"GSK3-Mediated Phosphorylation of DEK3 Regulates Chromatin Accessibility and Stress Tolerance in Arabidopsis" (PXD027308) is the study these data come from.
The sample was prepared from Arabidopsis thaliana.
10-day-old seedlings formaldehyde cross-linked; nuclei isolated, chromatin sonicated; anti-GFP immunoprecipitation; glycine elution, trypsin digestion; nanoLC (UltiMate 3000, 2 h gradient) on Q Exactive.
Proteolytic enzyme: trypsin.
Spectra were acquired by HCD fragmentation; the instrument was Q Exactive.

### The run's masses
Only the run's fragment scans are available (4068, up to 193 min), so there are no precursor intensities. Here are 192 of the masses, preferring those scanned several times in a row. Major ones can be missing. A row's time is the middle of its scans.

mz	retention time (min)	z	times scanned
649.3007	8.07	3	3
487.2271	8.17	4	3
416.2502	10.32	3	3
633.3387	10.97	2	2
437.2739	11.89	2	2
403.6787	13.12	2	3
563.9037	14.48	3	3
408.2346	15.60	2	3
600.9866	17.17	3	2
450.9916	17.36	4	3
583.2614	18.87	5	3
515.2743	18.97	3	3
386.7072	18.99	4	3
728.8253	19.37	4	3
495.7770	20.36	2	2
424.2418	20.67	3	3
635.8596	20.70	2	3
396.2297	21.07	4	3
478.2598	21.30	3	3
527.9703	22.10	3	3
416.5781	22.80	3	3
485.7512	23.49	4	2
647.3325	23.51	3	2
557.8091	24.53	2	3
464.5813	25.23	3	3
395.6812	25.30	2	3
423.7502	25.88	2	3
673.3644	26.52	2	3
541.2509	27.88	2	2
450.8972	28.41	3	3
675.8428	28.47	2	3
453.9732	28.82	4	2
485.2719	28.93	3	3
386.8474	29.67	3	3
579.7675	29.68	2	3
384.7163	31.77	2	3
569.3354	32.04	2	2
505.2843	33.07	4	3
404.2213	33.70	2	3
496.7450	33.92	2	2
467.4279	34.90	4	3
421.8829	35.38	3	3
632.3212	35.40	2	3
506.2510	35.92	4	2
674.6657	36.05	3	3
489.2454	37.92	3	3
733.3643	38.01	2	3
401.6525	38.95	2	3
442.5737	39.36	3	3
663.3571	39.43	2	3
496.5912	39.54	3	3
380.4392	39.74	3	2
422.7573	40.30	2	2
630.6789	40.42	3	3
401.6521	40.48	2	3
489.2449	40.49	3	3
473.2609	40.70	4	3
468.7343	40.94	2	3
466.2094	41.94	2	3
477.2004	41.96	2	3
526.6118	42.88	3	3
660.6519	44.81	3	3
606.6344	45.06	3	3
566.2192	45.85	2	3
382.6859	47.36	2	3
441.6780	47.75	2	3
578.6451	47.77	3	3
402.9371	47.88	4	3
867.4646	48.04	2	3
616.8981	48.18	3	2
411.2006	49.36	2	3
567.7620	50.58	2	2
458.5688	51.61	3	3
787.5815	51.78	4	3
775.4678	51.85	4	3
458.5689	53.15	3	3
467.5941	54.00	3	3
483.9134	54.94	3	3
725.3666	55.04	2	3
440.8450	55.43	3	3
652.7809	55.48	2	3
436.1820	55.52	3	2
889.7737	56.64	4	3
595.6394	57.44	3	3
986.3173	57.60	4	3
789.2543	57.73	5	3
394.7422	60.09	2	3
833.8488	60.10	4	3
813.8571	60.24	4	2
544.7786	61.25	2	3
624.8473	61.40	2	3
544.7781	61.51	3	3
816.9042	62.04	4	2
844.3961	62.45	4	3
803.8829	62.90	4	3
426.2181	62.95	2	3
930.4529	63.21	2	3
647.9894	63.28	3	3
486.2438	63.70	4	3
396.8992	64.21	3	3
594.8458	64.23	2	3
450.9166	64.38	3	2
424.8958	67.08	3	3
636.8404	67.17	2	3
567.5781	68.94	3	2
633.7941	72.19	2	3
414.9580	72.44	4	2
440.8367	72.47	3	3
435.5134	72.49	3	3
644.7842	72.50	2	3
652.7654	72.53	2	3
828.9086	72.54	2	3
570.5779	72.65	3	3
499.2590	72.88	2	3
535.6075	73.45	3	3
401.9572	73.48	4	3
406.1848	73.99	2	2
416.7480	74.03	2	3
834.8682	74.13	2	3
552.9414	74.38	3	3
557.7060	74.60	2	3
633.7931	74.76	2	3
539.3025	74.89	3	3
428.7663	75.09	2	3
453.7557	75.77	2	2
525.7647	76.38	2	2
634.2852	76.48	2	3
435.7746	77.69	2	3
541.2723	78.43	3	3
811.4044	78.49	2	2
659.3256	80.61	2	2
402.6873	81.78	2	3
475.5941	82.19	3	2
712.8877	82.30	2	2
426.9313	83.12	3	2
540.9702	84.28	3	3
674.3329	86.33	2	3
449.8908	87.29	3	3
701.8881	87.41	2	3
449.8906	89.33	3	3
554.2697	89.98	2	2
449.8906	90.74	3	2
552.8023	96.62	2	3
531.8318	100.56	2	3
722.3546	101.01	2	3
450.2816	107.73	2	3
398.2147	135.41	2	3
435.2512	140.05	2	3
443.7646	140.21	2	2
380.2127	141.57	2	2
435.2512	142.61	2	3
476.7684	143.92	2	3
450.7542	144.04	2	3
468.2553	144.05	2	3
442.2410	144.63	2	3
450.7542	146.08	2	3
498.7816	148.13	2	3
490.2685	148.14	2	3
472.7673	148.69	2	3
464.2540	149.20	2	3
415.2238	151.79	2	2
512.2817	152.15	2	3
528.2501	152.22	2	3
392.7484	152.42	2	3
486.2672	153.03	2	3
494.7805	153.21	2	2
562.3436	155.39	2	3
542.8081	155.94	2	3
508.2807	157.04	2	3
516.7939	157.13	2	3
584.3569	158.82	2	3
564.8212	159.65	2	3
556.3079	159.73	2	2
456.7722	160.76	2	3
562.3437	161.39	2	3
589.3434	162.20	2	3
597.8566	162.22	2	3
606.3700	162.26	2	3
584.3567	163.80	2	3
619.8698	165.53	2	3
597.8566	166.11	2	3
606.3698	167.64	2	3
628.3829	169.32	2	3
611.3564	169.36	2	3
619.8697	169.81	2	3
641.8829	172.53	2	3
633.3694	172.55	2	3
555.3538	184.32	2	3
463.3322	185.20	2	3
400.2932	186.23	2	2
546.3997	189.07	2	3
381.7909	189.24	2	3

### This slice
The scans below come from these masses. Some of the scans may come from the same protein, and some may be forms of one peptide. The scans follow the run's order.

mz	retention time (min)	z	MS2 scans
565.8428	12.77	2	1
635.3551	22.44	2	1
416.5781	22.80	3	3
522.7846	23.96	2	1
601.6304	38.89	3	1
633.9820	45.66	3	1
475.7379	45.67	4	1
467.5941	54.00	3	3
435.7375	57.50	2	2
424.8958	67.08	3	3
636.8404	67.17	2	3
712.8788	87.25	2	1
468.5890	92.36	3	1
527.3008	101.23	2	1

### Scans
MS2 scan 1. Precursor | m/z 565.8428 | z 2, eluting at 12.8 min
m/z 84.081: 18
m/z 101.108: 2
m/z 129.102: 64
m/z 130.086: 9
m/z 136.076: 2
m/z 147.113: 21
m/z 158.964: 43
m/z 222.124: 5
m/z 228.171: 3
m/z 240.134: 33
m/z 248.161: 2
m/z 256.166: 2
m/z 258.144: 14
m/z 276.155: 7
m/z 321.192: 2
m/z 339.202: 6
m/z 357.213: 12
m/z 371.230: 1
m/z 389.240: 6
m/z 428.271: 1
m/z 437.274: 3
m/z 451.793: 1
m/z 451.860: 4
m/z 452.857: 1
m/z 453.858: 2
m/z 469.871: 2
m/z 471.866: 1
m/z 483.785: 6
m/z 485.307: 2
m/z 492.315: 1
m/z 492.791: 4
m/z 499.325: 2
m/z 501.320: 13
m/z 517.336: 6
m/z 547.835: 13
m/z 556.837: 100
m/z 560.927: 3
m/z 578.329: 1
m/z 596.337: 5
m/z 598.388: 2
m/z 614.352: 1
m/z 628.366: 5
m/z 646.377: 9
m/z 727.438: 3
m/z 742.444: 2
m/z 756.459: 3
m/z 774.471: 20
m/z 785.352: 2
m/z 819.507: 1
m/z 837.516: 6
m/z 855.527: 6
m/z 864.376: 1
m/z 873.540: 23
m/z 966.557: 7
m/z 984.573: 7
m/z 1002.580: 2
Peptide matches:
#1 EKVKEKLEK (prob. 0.99)
Annotated peaks: [(556.837, "p-H2O++"), (129.102, "y1-H2O"), (240.134, "b2-H2O"), (873.540, "y7"), (147.113, "y1"), (774.471, "y6"), (84.081, "imm(K-NH3)"), (258.144, "b2"), (501.320, "y8++"), (357.213, "b3"), (130.086, "y1-NH3"), (646.377, "y5"), (276.155, "y2"), (984.573, "b8"), (966.557, "b8-H2O"), (483.785, "b8-H2O++"), (855.527, "b7"), (517.336, "y4"), (339.202, "b3-H2O"), (389.240, "y3"), (837.516, "b7-H2O"), (628.366, "y5-H2O"), (596.337, "b5-H2O"), (492.791, "b8++"), (437.274, "y7++"), (756.459, "y6-H2O"), (228.171, "internal KV"), (499.325, "y4-H2O"), (485.307, "b4"), (101.108, "imm(K)"), (742.444, "b6"), (492.315, "y8-H2O++"), (428.271, "b7++"), (614.352, "b5"), (371.230, "y3-H2O")]

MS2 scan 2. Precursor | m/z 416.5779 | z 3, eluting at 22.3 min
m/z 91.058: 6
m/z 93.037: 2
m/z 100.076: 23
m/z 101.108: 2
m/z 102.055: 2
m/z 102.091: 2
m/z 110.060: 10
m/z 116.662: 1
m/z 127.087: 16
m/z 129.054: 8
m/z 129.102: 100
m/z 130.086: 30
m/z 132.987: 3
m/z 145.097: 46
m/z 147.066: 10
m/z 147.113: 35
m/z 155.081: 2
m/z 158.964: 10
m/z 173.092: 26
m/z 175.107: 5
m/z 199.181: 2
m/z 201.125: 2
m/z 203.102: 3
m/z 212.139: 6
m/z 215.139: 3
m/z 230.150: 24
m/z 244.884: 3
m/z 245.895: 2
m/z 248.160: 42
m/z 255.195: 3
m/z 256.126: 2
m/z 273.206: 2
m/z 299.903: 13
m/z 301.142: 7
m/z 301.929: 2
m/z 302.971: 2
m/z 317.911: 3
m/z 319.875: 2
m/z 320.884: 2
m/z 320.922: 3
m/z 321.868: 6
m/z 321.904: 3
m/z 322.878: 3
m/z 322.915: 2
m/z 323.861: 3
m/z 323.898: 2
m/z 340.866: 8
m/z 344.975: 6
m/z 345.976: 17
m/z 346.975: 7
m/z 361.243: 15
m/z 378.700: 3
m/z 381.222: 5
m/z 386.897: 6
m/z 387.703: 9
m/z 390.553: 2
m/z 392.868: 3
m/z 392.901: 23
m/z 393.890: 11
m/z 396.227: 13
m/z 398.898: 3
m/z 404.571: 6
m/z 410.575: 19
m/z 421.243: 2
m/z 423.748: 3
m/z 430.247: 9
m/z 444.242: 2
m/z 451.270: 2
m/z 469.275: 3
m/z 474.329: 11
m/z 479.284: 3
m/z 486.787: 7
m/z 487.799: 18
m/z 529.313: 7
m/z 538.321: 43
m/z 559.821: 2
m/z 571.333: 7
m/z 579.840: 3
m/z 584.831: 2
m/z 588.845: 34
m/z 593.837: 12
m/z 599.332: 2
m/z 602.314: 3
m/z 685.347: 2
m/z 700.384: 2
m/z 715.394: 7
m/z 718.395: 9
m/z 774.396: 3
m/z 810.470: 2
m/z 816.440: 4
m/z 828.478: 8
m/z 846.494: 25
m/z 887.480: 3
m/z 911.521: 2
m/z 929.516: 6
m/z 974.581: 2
Peptide matches:
#1 ATTKKEDIITK (prob. 0.99)
Annotated peaks: [(129.102, "y1-H2O"), (145.097, "a2"), (538.321, "y9++"), (248.160, "y2"), (147.113, "y1"), (588.845, "y10++"), (130.086, "y1-NH3"), (173.092, "b2"), (846.494, "y7"), (230.150, "y2-H2O"), (392.901, "y10+++"), (410.575, "p-H2O+++"), (487.799, "y8++"), (361.243, "y3"), (474.329, "y4"), (718.395, "y6"), (387.703, "b7++"), (828.478, "y7-H2O"), (529.313, "y9-H2O++"), (175.107, "internal TT-CO"), (203.102, "internal TT"), (579.840, "y10-H2O++"), (423.748, "y7++"), (479.284, "y8-NH3++"), (887.480, "b8"), (215.139, "internal IT"), (774.396, "b7"), (378.700, "b7-H2O++"), (155.081, "b2-H2O"), (102.055, "imm(E)"), (444.242, "b8++"), (974.581, "y8"), (700.384, "y6-H2O"), (256.126, "b3-H2O"), (101.108, "imm(K)")]

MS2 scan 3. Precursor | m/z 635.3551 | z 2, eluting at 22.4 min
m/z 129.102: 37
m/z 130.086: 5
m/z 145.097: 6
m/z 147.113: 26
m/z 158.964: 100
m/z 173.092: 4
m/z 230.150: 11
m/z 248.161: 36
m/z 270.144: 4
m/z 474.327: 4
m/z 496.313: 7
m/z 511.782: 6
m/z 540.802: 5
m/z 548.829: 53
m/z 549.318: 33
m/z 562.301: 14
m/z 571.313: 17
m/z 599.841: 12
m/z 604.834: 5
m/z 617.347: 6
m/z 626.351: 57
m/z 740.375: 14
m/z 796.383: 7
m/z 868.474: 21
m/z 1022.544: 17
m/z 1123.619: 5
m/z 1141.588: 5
Compared with scan 2, this peptide measures about 21.98 Da heavier. Recurring here: that scan's b2, y1, y2 and y4. Moved by the same mass, divided by the ion's charge: scan 2's b7 to 796.383, y6 to 740.375, y7 to 868.474, y9++ to 549.318, y10++ to 599.841.
Peptide matches:
#1 ATTKKEDIITK with a sodium ion in place of a proton (+21.982 Da); the site is not settled (prob. 0.90)
Annotated peaks: [(626.351, "p-H2O++"), (129.102, "y1-H2O"), (248.161, "y2"), (549.318, "y9++"), (147.113, "y1"), (868.474, "y7"), (1022.544, "b9"), (740.375, "y6"), (562.301, "b10++"), (599.841, "y10++"), (230.150, "y2-H2O"), (796.383, "b7"), (511.782, "b9++"), (145.097, "a2"), (1123.619, "b10"), (540.802, "y9-NH3++"), (130.086, "y1-NH3"), (474.327, "y4"), (173.092, "b2")]

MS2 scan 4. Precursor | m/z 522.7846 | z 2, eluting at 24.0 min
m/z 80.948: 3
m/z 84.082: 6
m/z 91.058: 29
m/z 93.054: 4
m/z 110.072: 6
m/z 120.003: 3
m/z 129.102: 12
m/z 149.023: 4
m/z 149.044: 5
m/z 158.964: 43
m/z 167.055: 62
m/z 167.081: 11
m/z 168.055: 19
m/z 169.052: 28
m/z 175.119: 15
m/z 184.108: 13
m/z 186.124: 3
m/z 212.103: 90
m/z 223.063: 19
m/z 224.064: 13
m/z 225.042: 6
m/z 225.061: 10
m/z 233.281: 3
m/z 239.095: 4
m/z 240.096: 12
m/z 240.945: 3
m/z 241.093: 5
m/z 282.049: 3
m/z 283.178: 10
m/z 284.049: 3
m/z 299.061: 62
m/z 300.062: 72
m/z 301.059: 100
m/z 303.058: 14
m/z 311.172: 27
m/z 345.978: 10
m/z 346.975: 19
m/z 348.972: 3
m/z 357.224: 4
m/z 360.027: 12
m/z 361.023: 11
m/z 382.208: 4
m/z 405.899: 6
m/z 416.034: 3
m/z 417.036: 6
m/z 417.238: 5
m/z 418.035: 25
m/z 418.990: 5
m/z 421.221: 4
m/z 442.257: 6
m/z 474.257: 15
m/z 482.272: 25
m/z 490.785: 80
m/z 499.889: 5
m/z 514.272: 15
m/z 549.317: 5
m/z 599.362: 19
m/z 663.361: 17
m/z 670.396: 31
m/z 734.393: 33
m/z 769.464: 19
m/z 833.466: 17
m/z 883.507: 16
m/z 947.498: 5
Peptide matches:
#1 PNVANKVM[Oxidation]R (prob. 0.99)
Annotated peaks: [(212.103, "b2"), (490.785, "p-CH4SO++"), (734.393, "y6"), (670.396, "y6-CH4SO"), (311.172, "b3"), (769.464, "y7-CH4SO"), (599.362, "y5-CH4SO"), (663.361, "y5"), (833.466, "y7"), (883.507, "y8-CH4SO"), (175.119, "y1"), (514.272, "p-NH3++"), (474.257, "y8++"), (184.108, "a2"), (283.178, "a3"), (442.257, "y8-CH4SO++"), (84.082, "imm(K-NH3)"), (947.498, "y8"), (549.317, "y4"), (417.238, "y7++"), (382.208, "b4"), (357.224, "y3-CH4SO"), (421.221, "y3")]

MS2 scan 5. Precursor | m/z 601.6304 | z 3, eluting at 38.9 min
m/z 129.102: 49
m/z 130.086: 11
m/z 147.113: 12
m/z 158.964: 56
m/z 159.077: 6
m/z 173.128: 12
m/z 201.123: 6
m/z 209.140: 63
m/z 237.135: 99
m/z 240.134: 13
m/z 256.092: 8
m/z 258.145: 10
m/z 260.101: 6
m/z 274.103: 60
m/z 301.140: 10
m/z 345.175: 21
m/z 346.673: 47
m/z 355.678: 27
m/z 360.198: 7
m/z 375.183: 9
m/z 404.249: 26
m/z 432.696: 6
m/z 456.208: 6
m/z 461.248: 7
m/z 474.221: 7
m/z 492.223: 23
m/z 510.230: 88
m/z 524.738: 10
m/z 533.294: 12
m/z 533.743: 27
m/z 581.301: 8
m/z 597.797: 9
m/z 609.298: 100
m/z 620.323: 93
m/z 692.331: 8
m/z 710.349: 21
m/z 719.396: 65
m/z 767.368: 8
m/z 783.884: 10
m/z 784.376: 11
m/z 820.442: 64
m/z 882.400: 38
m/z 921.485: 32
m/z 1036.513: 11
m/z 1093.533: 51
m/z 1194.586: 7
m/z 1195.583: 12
Peptide matches:
#1 HVTGDVTGDTTVSEKEK (prob. 0.99)
Annotated peaks: [(609.298, "b6"), (237.135, "b2"), (620.323, "y5"), (510.230, "b5"), (719.396, "y6"), (820.442, "y7"), (209.140, "a2"), (274.103, "internal TGD"), (1093.533, "y10"), (129.102, "y1-H2O"), (346.673, "b7-H2O++"), (882.400, "b9"), (921.485, "y8"), (533.743, "b11-H2O++"), (355.678, "b7++"), (404.249, "y3"), (492.223, "b10++"), (710.349, "b7"), (345.175, "internal SEK"), (173.128, "internal VT-CO"), (533.294, "y4"), (147.113, "y1"), (130.086, "y1-NH3"), (1036.513, "y9"), (783.884, "y15++"), (258.145, "y2-H2O"), (597.797, "y11++"), (375.183, "b8-H2O++"), (692.331, "b7-H2O"), (767.368, "b8"), (256.092, "internal TGD-H2O"), (581.301, "a6"), (1194.586, "y11"), (461.248, "y8++"), (474.221, "internal SEKE"), (360.198, "y6++"), (432.696, "b9-H2O++"), (159.077, "internal TG"), (201.123, "internal VT")]

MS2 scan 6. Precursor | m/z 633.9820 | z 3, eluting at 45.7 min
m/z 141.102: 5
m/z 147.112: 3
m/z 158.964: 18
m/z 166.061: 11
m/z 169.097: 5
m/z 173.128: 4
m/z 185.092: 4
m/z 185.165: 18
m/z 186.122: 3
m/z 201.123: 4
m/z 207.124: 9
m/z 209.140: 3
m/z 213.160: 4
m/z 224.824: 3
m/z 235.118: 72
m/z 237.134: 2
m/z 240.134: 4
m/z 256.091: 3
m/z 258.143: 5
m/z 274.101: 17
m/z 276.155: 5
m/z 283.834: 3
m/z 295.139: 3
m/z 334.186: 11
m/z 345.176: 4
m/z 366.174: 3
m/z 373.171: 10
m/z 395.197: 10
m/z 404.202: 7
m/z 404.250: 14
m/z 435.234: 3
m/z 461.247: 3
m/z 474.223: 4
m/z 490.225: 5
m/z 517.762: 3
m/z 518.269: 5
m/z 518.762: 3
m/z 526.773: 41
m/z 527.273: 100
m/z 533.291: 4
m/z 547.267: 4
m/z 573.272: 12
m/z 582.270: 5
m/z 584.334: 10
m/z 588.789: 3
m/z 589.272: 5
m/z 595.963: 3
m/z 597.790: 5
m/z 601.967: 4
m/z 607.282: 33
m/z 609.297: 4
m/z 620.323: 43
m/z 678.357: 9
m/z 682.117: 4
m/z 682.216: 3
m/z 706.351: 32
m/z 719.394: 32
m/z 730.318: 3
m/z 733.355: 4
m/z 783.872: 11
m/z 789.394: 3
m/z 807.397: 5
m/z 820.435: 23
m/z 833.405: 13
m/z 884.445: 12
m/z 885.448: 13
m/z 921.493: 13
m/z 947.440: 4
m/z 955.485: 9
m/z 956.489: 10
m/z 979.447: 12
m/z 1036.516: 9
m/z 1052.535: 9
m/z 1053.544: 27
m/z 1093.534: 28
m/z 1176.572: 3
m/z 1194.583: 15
Relative to scan 5, this peptide measures about 97.05 Da heavier. Shared peaks include that scan's y7, y8, y8++, y9, y10, y11, y11++ and y15++. Shifted by that mass, divided by the ion's charge: scan 5's b2 to 334.186 (b3 here), b5 to 607.282 (b6 here), b6 to 706.351 (b7 here), b7 to 807.397 (b8 here), b7++ to 404.202 (b8++ here).
Peptide matches:
#1 PHVTGDVTGDTTVSEKEK (prob. 0.99)
Annotated peaks: [(235.118, "b2"), (620.323, "y5"), (607.282, "b6"), (706.351, "b7"), (719.394, "y6"), (1093.534, "y10"), (820.435, "y7"), (274.101, "internal TGD"), (1194.583, "y11"), (404.250, "y3"), (921.493, "y8"), (833.405, "y16++"), (979.447, "b10"), (334.186, "b3"), (783.872, "y15++"), (395.197, "b8-H2O++"), (373.171, "internal VTGD"), (207.124, "a2"), (678.357, "a7"), (1036.516, "y9"), (404.202, "b8++"), (258.143, "y2-H2O"), (597.790, "y11++"), (807.397, "b8"), (276.155, "y2"), (582.270, "b12-H2O++"), (490.225, "b10++"), (589.272, "b6-H2O"), (733.355, "y14++"), (201.123, "internal VT"), (345.176, "internal SEK"), (173.128, "internal VT-CO"), (547.267, "y10++"), (533.291, "y4"), (147.112, "y1"), (435.234, "b4"), (518.762, "y9++"), (789.394, "b8-H2O"), (588.789, "y11-H2O++"), (1176.572, "y11-H2O"), (256.091, "internal TGD-H2O"), (461.247, "y8++"), (209.140, "internal HV-CO"), (295.139, "b6-H2O++"), (237.134, "internal HV")]

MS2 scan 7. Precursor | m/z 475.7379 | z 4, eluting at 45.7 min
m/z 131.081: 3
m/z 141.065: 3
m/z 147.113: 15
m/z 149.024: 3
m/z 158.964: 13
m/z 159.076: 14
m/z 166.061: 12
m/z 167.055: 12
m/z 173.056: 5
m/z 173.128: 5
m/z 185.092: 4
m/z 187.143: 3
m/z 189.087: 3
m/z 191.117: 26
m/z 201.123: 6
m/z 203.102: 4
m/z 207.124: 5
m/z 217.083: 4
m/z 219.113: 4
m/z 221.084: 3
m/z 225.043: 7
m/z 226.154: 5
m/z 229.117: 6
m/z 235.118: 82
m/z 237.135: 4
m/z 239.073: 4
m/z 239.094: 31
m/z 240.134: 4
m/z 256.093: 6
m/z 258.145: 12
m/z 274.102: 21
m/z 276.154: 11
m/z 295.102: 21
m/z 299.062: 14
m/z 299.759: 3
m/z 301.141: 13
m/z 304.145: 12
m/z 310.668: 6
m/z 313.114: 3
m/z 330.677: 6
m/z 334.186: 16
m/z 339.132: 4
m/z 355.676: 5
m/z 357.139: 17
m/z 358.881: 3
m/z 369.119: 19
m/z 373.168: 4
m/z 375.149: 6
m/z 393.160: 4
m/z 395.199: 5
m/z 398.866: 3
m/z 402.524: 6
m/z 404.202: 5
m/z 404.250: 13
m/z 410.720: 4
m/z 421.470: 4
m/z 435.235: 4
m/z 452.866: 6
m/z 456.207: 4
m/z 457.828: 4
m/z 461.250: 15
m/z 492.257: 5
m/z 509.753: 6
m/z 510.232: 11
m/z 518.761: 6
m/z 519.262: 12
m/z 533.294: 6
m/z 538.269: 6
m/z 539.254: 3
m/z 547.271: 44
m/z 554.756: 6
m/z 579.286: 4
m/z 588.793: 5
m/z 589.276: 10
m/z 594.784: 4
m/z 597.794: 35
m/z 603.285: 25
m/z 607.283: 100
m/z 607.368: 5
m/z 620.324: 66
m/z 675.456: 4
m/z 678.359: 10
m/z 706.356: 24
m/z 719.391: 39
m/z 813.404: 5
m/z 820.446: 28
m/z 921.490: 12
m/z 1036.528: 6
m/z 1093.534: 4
Same neutral mass as scan 6, in a different charge state and at about the same time. Shared peaks include that scan's y6, y7, y8, y8++, y9++, y10, y10++ and y11++.
Peptide matches:
#1 PHVTGDVTGDTTVSEKEK (prob. 0.99)
Annotated peaks: [(607.283, "b6"), (235.118, "b2"), (620.324, "y5"), (547.271, "y10++"), (719.391, "y6"), (597.794, "y11++"), (820.446, "y7"), (706.356, "b7"), (274.102, "internal TGD"), (334.186, "b3"), (461.250, "y8++"), (147.113, "y1"), (159.076, "internal TG"), (404.250, "y3"), (258.145, "y2-H2O"), (921.490, "y8"), (304.145, "b6++"), (276.154, "y2"), (589.276, "b6-H2O"), (678.359, "a7"), (256.093, "internal TGD-H2O"), (518.761, "y9++"), (375.149, "internal TGDT"), (509.753, "y9-H2O++"), (201.123, "internal VT"), (533.294, "y4"), (310.668, "y5++"), (538.269, "y10-H2O++"), (588.793, "y11-H2O++"), (207.124, "a2"), (173.128, "internal VT-CO"), (492.257, "b5"), (404.202, "b8++"), (173.056, "internal GD"), (395.199, "b8-H2O++"), (1093.534, "y10"), (435.235, "b4"), (579.286, "a6"), (185.092, "internal TT-H2O"), (203.102, "internal TT"), (217.083, "internal DT"), (237.135, "internal HV"), (410.720, "y7++"), (189.087, "internal DT-CO"), (131.081, "internal TG-CO"), (398.866, "y11+++"), (141.065, "internal TG-H2O")]

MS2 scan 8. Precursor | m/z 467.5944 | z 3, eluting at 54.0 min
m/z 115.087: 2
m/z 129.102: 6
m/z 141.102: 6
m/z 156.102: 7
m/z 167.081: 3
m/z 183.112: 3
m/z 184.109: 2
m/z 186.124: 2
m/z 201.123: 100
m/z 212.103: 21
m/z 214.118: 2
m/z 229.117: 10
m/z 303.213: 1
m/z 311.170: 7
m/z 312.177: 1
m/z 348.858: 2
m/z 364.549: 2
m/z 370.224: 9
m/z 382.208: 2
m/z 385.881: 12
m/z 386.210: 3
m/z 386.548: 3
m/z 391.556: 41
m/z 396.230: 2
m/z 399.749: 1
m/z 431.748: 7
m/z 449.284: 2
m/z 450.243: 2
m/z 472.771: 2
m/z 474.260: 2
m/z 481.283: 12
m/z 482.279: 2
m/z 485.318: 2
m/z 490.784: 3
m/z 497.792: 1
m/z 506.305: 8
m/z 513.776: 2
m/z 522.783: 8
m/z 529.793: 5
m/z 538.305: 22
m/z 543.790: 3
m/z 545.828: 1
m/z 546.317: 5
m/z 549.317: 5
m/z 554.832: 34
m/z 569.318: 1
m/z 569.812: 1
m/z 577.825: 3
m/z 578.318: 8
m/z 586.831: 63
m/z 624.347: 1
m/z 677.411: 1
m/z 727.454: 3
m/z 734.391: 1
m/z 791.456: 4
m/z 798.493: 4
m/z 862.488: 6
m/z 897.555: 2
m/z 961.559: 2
Peptide matches:
#1 DIPNVANKVM[Oxidation]RK (prob. 0.99)
Annotated peaks: [(201.123, "a2"), (586.831, "y10++"), (391.556, "y10+++"), (554.832, "y10-CH4SO++"), (538.305, "y9++"), (212.103, "internal PN"), (481.283, "y8++"), (229.117, "b2"), (506.305, "y9-CH4SO++"), (578.318, "y10-NH3++"), (311.170, "internal PNV"), (431.748, "y7++"), (862.488, "y7"), (129.102, "y1-H2O"), (529.793, "y9-NH3++"), (549.317, "y4"), (798.493, "y7-CH4SO"), (791.456, "y6"), (727.454, "y6-CH4SO"), (184.109, "internal PN-CO"), (449.284, "y8-CH4SO++"), (450.243, "y3"), (382.208, "internal PNVA"), (961.559, "y8"), (186.124, "internal NV-CO"), (214.118, "internal NV"), (897.555, "y8-CH4SO"), (472.771, "y8-NH3++"), (485.318, "y4-CH4SO"), (396.230, "y6++"), (303.213, "y2"), (677.411, "y5"), (624.347, "internal PNVANK"), (399.749, "y7-CH4SO++")]

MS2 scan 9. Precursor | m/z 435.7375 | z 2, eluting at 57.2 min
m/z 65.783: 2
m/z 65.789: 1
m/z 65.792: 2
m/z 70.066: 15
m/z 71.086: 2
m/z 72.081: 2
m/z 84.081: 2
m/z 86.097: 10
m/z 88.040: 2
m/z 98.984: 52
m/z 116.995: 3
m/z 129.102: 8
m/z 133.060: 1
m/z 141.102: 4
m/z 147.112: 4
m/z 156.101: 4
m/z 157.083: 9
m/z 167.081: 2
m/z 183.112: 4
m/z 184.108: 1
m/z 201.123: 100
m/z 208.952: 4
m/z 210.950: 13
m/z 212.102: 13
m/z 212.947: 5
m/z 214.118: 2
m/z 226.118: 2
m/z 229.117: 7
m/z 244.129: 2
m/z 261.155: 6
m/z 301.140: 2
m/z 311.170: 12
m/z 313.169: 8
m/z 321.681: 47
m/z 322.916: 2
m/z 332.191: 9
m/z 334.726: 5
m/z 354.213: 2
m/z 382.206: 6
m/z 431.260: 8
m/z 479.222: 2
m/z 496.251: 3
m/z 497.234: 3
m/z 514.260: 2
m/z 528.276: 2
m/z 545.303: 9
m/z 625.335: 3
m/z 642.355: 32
Compared with scan 8, the neutral mass is about 530.30 Da lighter. The peaks in common include that scan's b2. Moved by the same mass, divided by the ion's charge: scan 8's y5 to 147.112 (y1 here), y6 to 261.155 (y2 here), y7 to 332.191 (y3 here), y8 to 431.260 (y4 here), y10++ to 321.681 (y6++ here).
Peptide matches:
#1 DIPNVANK (prob. 0.99)
Annotated peaks: [(201.123, "a2"), (321.681, "y6++"), (642.355, "y6"), (70.066, "imm(P)"), (212.102, "internal PN"), (311.170, "internal PNV"), (86.097, "imm(L/I)"), (332.191, "y3"), (545.303, "y5"), (431.260, "y4"), (129.102, "y1-H2O"), (313.169, "y6-NH3++"), (229.117, "b2"), (382.206, "internal PNVA"), (261.155, "y2"), (147.112, "y1"), (496.251, "internal PNVAN"), (84.081, "imm(K-NH3)"), (528.276, "y5-NH3"), (88.040, "a1"), (214.118, "internal NV"), (244.129, "y2-NH3"), (72.081, "imm(V)"), (184.108, "internal PN-CO")]

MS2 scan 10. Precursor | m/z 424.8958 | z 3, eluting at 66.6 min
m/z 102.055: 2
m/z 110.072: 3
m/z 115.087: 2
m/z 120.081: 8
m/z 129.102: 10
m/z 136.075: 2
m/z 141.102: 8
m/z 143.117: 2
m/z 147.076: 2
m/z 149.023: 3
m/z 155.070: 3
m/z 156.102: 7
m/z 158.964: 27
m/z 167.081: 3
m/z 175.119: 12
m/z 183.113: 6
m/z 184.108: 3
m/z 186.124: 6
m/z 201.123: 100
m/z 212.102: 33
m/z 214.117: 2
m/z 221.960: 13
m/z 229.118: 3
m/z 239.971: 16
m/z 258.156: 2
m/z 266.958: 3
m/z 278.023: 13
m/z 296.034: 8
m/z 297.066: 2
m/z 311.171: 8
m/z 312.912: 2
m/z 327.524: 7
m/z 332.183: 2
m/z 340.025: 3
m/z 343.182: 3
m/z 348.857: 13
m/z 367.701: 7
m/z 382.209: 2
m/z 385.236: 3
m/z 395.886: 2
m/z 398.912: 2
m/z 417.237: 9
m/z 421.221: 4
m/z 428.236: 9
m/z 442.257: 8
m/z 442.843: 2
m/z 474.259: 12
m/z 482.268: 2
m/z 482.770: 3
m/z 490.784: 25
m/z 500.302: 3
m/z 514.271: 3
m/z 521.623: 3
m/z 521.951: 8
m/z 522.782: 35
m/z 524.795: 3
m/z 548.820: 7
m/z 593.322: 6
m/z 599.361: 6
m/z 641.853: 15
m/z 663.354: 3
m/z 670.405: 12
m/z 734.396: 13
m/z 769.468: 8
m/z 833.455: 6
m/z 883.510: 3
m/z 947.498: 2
Against scan 8, this peptide measures about 128.10 Da lighter. Shared peaks include that scan's b2. Shifted by that mass, divided by the ion's charge: that scan's y2 to 175.119 (y1 here), y4 to 421.221 (y3 here), y6 to 663.354 (y5 here), y6++ to 332.183 (y5++ here), y7 to 734.396 (y6 here).
Peptide matches:
#1 DIPNVANKVM[Oxidation]R (prob. 0.99)
Annotated peaks: [(201.123, "a2"), (522.782, "y9++"), (490.784, "y9-CH4SO++"), (734.396, "y6"), (348.857, "y9+++"), (175.119, "y1"), (474.259, "y8++"), (417.237, "y7++"), (311.171, "internal PNV"), (769.468, "y7-CH4SO"), (442.257, "y8-CH4SO++"), (367.701, "y6++"), (833.455, "y7"), (599.361, "y5-CH4SO"), (421.221, "y3"), (514.271, "y9-NH3++"), (883.510, "y8-CH4SO"), (229.118, "b2"), (663.354, "y5"), (385.236, "y7-CH4SO++"), (947.498, "y8"), (332.183, "y5++"), (382.209, "internal PNVA"), (258.156, "y2-CH4SO")]

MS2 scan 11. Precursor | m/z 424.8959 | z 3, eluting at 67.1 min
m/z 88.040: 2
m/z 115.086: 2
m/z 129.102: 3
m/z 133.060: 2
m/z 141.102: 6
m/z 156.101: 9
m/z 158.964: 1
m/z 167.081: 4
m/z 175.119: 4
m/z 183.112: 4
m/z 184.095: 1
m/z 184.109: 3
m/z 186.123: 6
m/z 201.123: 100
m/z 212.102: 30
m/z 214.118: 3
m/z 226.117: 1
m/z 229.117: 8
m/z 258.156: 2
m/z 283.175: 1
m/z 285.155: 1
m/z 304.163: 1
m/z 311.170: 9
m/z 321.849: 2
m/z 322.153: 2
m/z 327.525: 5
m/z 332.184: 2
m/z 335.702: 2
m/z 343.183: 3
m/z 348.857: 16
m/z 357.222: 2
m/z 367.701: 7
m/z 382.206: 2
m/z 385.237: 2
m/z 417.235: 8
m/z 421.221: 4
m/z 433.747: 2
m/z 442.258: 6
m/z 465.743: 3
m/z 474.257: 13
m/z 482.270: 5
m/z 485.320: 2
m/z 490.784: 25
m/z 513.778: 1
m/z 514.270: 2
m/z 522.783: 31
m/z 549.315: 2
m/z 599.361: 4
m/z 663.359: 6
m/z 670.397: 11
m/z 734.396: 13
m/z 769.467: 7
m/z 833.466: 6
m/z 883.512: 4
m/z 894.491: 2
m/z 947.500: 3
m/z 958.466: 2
Same precursor as scan 10. The peaks in common include scan 10's y6, y6++, y7, y7++, y8, y8++, y9++ and y9+++.
Peptide matches:
#1 DIPNVANKVM[Oxidation]R (prob. 0.99)
Annotated peaks: [(201.123, "a2"), (522.783, "y9++"), (212.102, "internal PN"), (490.784, "y9-CH4SO++"), (348.857, "y9+++"), (734.396, "y6"), (474.257, "y8++"), (670.397, "y6-CH4SO"), (311.170, "internal PNV"), (229.117, "b2"), (417.235, "y7++"), (367.701, "y6++"), (769.467, "y7-CH4SO"), (442.258, "y8-CH4SO++"), (663.359, "y5"), (186.123, "internal NV-CO"), (833.466, "y7"), (421.221, "y3"), (175.119, "y1"), (599.361, "y5-CH4SO"), (883.512, "y8-CH4SO"), (947.500, "y8"), (184.109, "internal PN-CO"), (214.118, "internal NV"), (465.743, "y8-NH3++"), (357.222, "y3-CH4SO"), (514.270, "y9-NH3++"), (258.156, "y2-CH4SO"), (385.237, "y7-CH4SO++"), (485.320, "y4-CH4SO"), (322.153, "y2"), (382.206, "internal PNVA"), (332.184, "y5++"), (335.702, "y6-CH4SO++"), (88.040, "a1"), (549.315, "y4"), (285.155, "internal NVA")]

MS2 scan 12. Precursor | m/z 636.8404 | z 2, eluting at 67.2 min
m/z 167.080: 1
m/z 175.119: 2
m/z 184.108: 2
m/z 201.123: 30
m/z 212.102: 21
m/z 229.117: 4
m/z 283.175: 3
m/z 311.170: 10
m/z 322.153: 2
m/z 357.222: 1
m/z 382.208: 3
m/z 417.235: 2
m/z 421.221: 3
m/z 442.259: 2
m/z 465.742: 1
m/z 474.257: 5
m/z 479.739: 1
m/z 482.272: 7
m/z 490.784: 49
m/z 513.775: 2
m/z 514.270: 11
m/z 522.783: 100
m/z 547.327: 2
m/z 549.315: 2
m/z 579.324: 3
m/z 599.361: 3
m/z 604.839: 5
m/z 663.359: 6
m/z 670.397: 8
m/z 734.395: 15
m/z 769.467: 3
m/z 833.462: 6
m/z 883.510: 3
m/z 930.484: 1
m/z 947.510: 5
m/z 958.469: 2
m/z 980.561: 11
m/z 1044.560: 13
The same neutral mass as scan 11, at another charge and at about the same time. The peaks in common include that scan's y4, y5, y6, y7, y7++, y8, y8++ and y9++.
Peptide matches:
#1 DIPNVANKVM[Oxidation]R (prob. 0.99)
Annotated peaks: [(522.783, "y9++"), (490.784, "y9-CH4SO++"), (201.123, "a2"), (212.102, "internal PN"), (734.395, "y6"), (1044.560, "y9"), (980.561, "y9-CH4SO"), (514.270, "y9-NH3++"), (311.170, "internal PNV"), (670.397, "y6-CH4SO"), (833.462, "y7"), (663.359, "y5"), (947.510, "y8"), (474.257, "y8++"), (604.839, "p-CH4SO++"), (229.117, "b2"), (769.467, "y7-CH4SO"), (883.510, "y8-CH4SO"), (421.221, "y3"), (382.208, "internal PNVA"), (579.324, "y10++"), (599.361, "y5-CH4SO"), (175.119, "y1"), (442.259, "y8-CH4SO++"), (184.108, "internal PN-CO"), (417.235, "y7++"), (549.315, "y4"), (547.327, "y10-CH4SO++"), (322.153, "y2"), (357.222, "y3-CH4SO"), (465.742, "y8-NH3++"), (930.484, "y8-NH3")]

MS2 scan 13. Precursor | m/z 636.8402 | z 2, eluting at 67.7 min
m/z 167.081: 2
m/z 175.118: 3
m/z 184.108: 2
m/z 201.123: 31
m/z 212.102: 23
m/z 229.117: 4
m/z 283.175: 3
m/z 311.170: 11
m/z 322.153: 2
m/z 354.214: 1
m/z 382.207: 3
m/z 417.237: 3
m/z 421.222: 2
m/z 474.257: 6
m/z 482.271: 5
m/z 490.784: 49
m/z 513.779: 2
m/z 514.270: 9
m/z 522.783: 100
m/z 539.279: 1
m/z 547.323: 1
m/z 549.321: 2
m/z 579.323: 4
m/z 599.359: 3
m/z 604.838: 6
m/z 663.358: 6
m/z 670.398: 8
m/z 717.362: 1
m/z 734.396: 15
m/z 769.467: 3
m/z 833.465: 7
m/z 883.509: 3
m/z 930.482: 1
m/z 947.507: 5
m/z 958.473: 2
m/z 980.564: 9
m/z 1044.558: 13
Same neutral mass as scan 11, at another charge. The peaks in common include that scan's y4, y5, y6, y7, y7++, y8, y8++ and y9++.
Peptide matches:
#1 DIPNVANKVM[Oxidation]R (prob. 0.99)
Annotated peaks: [(522.783, "y9++"), (490.784, "y9-CH4SO++"), (201.123, "a2"), (212.102, "internal PN"), (734.396, "y6"), (1044.558, "y9"), (311.170, "internal PNV"), (980.564, "y9-CH4SO"), (514.270, "y9-NH3++"), (670.398, "y6-CH4SO"), (833.465, "y7"), (474.257, "y8++"), (604.838, "p-CH4SO++"), (663.358, "y5"), (947.507, "y8"), (579.323, "y10++"), (229.117, "b2"), (769.467, "y7-CH4SO"), (883.509, "y8-CH4SO"), (382.207, "internal PNVA"), (417.237, "y7++"), (175.118, "y1"), (599.359, "y5-CH4SO"), (421.222, "y3"), (184.108, "internal PN-CO"), (549.321, "y4"), (322.153, "y2"), (547.323, "y10-CH4SO++"), (539.279, "b5"), (930.482, "y8-NH3"), (717.362, "y6-NH3")]

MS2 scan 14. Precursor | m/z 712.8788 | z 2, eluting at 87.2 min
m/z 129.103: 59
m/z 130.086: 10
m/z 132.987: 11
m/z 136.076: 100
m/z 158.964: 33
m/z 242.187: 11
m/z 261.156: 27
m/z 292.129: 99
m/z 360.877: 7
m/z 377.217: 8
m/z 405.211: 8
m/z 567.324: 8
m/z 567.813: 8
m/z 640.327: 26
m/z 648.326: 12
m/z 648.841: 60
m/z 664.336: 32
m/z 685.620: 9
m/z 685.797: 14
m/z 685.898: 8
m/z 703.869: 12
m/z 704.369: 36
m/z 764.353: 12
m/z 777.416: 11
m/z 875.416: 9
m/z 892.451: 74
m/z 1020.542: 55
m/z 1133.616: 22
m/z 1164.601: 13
Peptide matches: no confident match

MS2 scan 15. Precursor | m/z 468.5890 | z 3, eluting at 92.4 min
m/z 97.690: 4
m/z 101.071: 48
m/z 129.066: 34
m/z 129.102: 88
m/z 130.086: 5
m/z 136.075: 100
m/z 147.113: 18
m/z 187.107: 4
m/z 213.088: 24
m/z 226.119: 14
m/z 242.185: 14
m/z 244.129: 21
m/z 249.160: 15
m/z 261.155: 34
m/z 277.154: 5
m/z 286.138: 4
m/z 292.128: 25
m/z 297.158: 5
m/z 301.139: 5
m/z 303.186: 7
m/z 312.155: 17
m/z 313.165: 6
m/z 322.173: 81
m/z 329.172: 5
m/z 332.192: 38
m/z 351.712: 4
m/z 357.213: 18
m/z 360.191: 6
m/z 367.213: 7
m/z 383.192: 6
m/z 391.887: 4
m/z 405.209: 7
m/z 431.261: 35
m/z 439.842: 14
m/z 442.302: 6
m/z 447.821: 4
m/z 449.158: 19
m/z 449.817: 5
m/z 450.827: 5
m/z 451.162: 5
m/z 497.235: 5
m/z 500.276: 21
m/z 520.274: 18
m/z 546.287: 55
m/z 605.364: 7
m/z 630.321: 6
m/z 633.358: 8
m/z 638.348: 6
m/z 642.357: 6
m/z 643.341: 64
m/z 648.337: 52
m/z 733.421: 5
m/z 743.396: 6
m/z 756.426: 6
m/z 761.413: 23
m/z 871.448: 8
Compared with scan 9, the neutral mass is about 533.28 Da heavier. The peaks in common include scan 9's y1, y2, y3 and y4.
Peptide matches:
#1 GAYLKDIPN[Deamidated]VANK (prob. 0.99)
Annotated peaks: [(136.075, "imm(Y)"), (129.102, "y1-H2O"), (322.173, "y6++"), (643.341, "y6"), (546.287, "y5"), (648.337, "b6"), (101.071, "a2"), (332.192, "y3"), (431.261, "y4"), (129.066, "b2"), (261.155, "y2"), (292.128, "b3"), (213.088, "internal PN[Deamidated]"), (761.413, "b7"), (244.129, "y2-NH3"), (500.276, "y9++"), (520.274, "internal YLKD"), (357.213, "internal LKD"), (147.113, "y1"), (312.155, "internal PN[Deamidated]V"), (249.160, "internal YL-CO"), (242.185, "internal LK"), (871.448, "y8"), (405.209, "b4"), (383.192, "internal PN[Deamidated]VA"), (630.321, "b6-H2O"), (756.426, "y7"), (638.348, "y11++"), (733.421, "a7"), (277.154, "internal YL"), (497.235, "internal PN[Deamidated]VAN"), (130.086, "y1-NH3"), (286.138, "internal N[Deamidated]VA")]

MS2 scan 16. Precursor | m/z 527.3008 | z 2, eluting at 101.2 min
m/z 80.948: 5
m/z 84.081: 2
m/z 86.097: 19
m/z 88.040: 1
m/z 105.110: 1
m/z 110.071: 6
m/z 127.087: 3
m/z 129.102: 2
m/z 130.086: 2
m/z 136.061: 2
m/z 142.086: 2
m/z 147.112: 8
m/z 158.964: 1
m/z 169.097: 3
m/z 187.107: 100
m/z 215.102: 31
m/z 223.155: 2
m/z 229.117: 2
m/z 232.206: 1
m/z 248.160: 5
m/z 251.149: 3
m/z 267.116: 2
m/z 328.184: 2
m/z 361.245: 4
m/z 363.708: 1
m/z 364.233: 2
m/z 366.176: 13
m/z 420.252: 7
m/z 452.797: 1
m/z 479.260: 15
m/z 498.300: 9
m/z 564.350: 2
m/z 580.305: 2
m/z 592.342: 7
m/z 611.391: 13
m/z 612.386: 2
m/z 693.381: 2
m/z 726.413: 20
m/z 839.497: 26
Peptide matches:
#1 DVLDIHITK (prob. 0.99)
Annotated peaks: [(187.107, "a2"), (215.102, "b2"), (839.497, "y7"), (726.413, "y6"), (86.097, "imm(L/I)"), (479.260, "internal LDIH"), (611.391, "y5"), (366.176, "internal DIH"), (498.300, "y4"), (147.112, "y1"), (420.252, "y7++"), (110.071, "imm(H)"), (248.160, "y2"), (361.245, "y3"), (251.149, "internal IH"), (129.102, "y1-H2O"), (84.081, "imm(K-NH3)"), (229.117, "internal LD"), (130.086, "y1-NH3"), (328.184, "b3"), (364.233, "internal IHI"), (223.155, "internal IH-CO"), (88.040, "a1"), (363.708, "y6++")]

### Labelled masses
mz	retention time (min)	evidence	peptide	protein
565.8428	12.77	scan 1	EKVKEKLEK	DEK3
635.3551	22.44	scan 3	ATTKKEDIITK with a sodium ion in place of a proton (+21.982 Da); the site is not settled	DEK3
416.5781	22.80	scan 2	ATTKKEDIITK	DEK3
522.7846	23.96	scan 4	PNVANKVM[Oxidation]R	DEK3
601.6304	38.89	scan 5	HVTGDVTGDTTVSEKEK	DEK3
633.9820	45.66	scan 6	PHVTGDVTGDTTVSEKEK	DEK3
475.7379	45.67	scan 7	PHVTGDVTGDTTVSEKEK	DEK3
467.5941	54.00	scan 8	DIPNVANKVM[Oxidation]RK	DEK3
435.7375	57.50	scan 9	DIPNVANK	DEK3
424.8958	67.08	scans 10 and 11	DIPNVANKVM[Oxidation]R	DEK3
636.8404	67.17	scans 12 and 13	DIPNVANKVM[Oxidation]R	DEK3
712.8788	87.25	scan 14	not assigned	-
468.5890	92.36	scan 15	GAYLKDIPN[Deamidated]VANK	DEK3
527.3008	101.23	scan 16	DVLDIHITK	DEK3

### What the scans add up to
- Scans 1, 2, 3, 4, 5, 6, 7, 8, 9, 10, 11, 12, 13, 15 and 16: 10 peptides of DEK domain-containing chromatin-associated protein 3 (DEK3, Q9SUA1). These scans cover residues 348-364, 409-417, 428-447 and 455-472 of its 763 residues.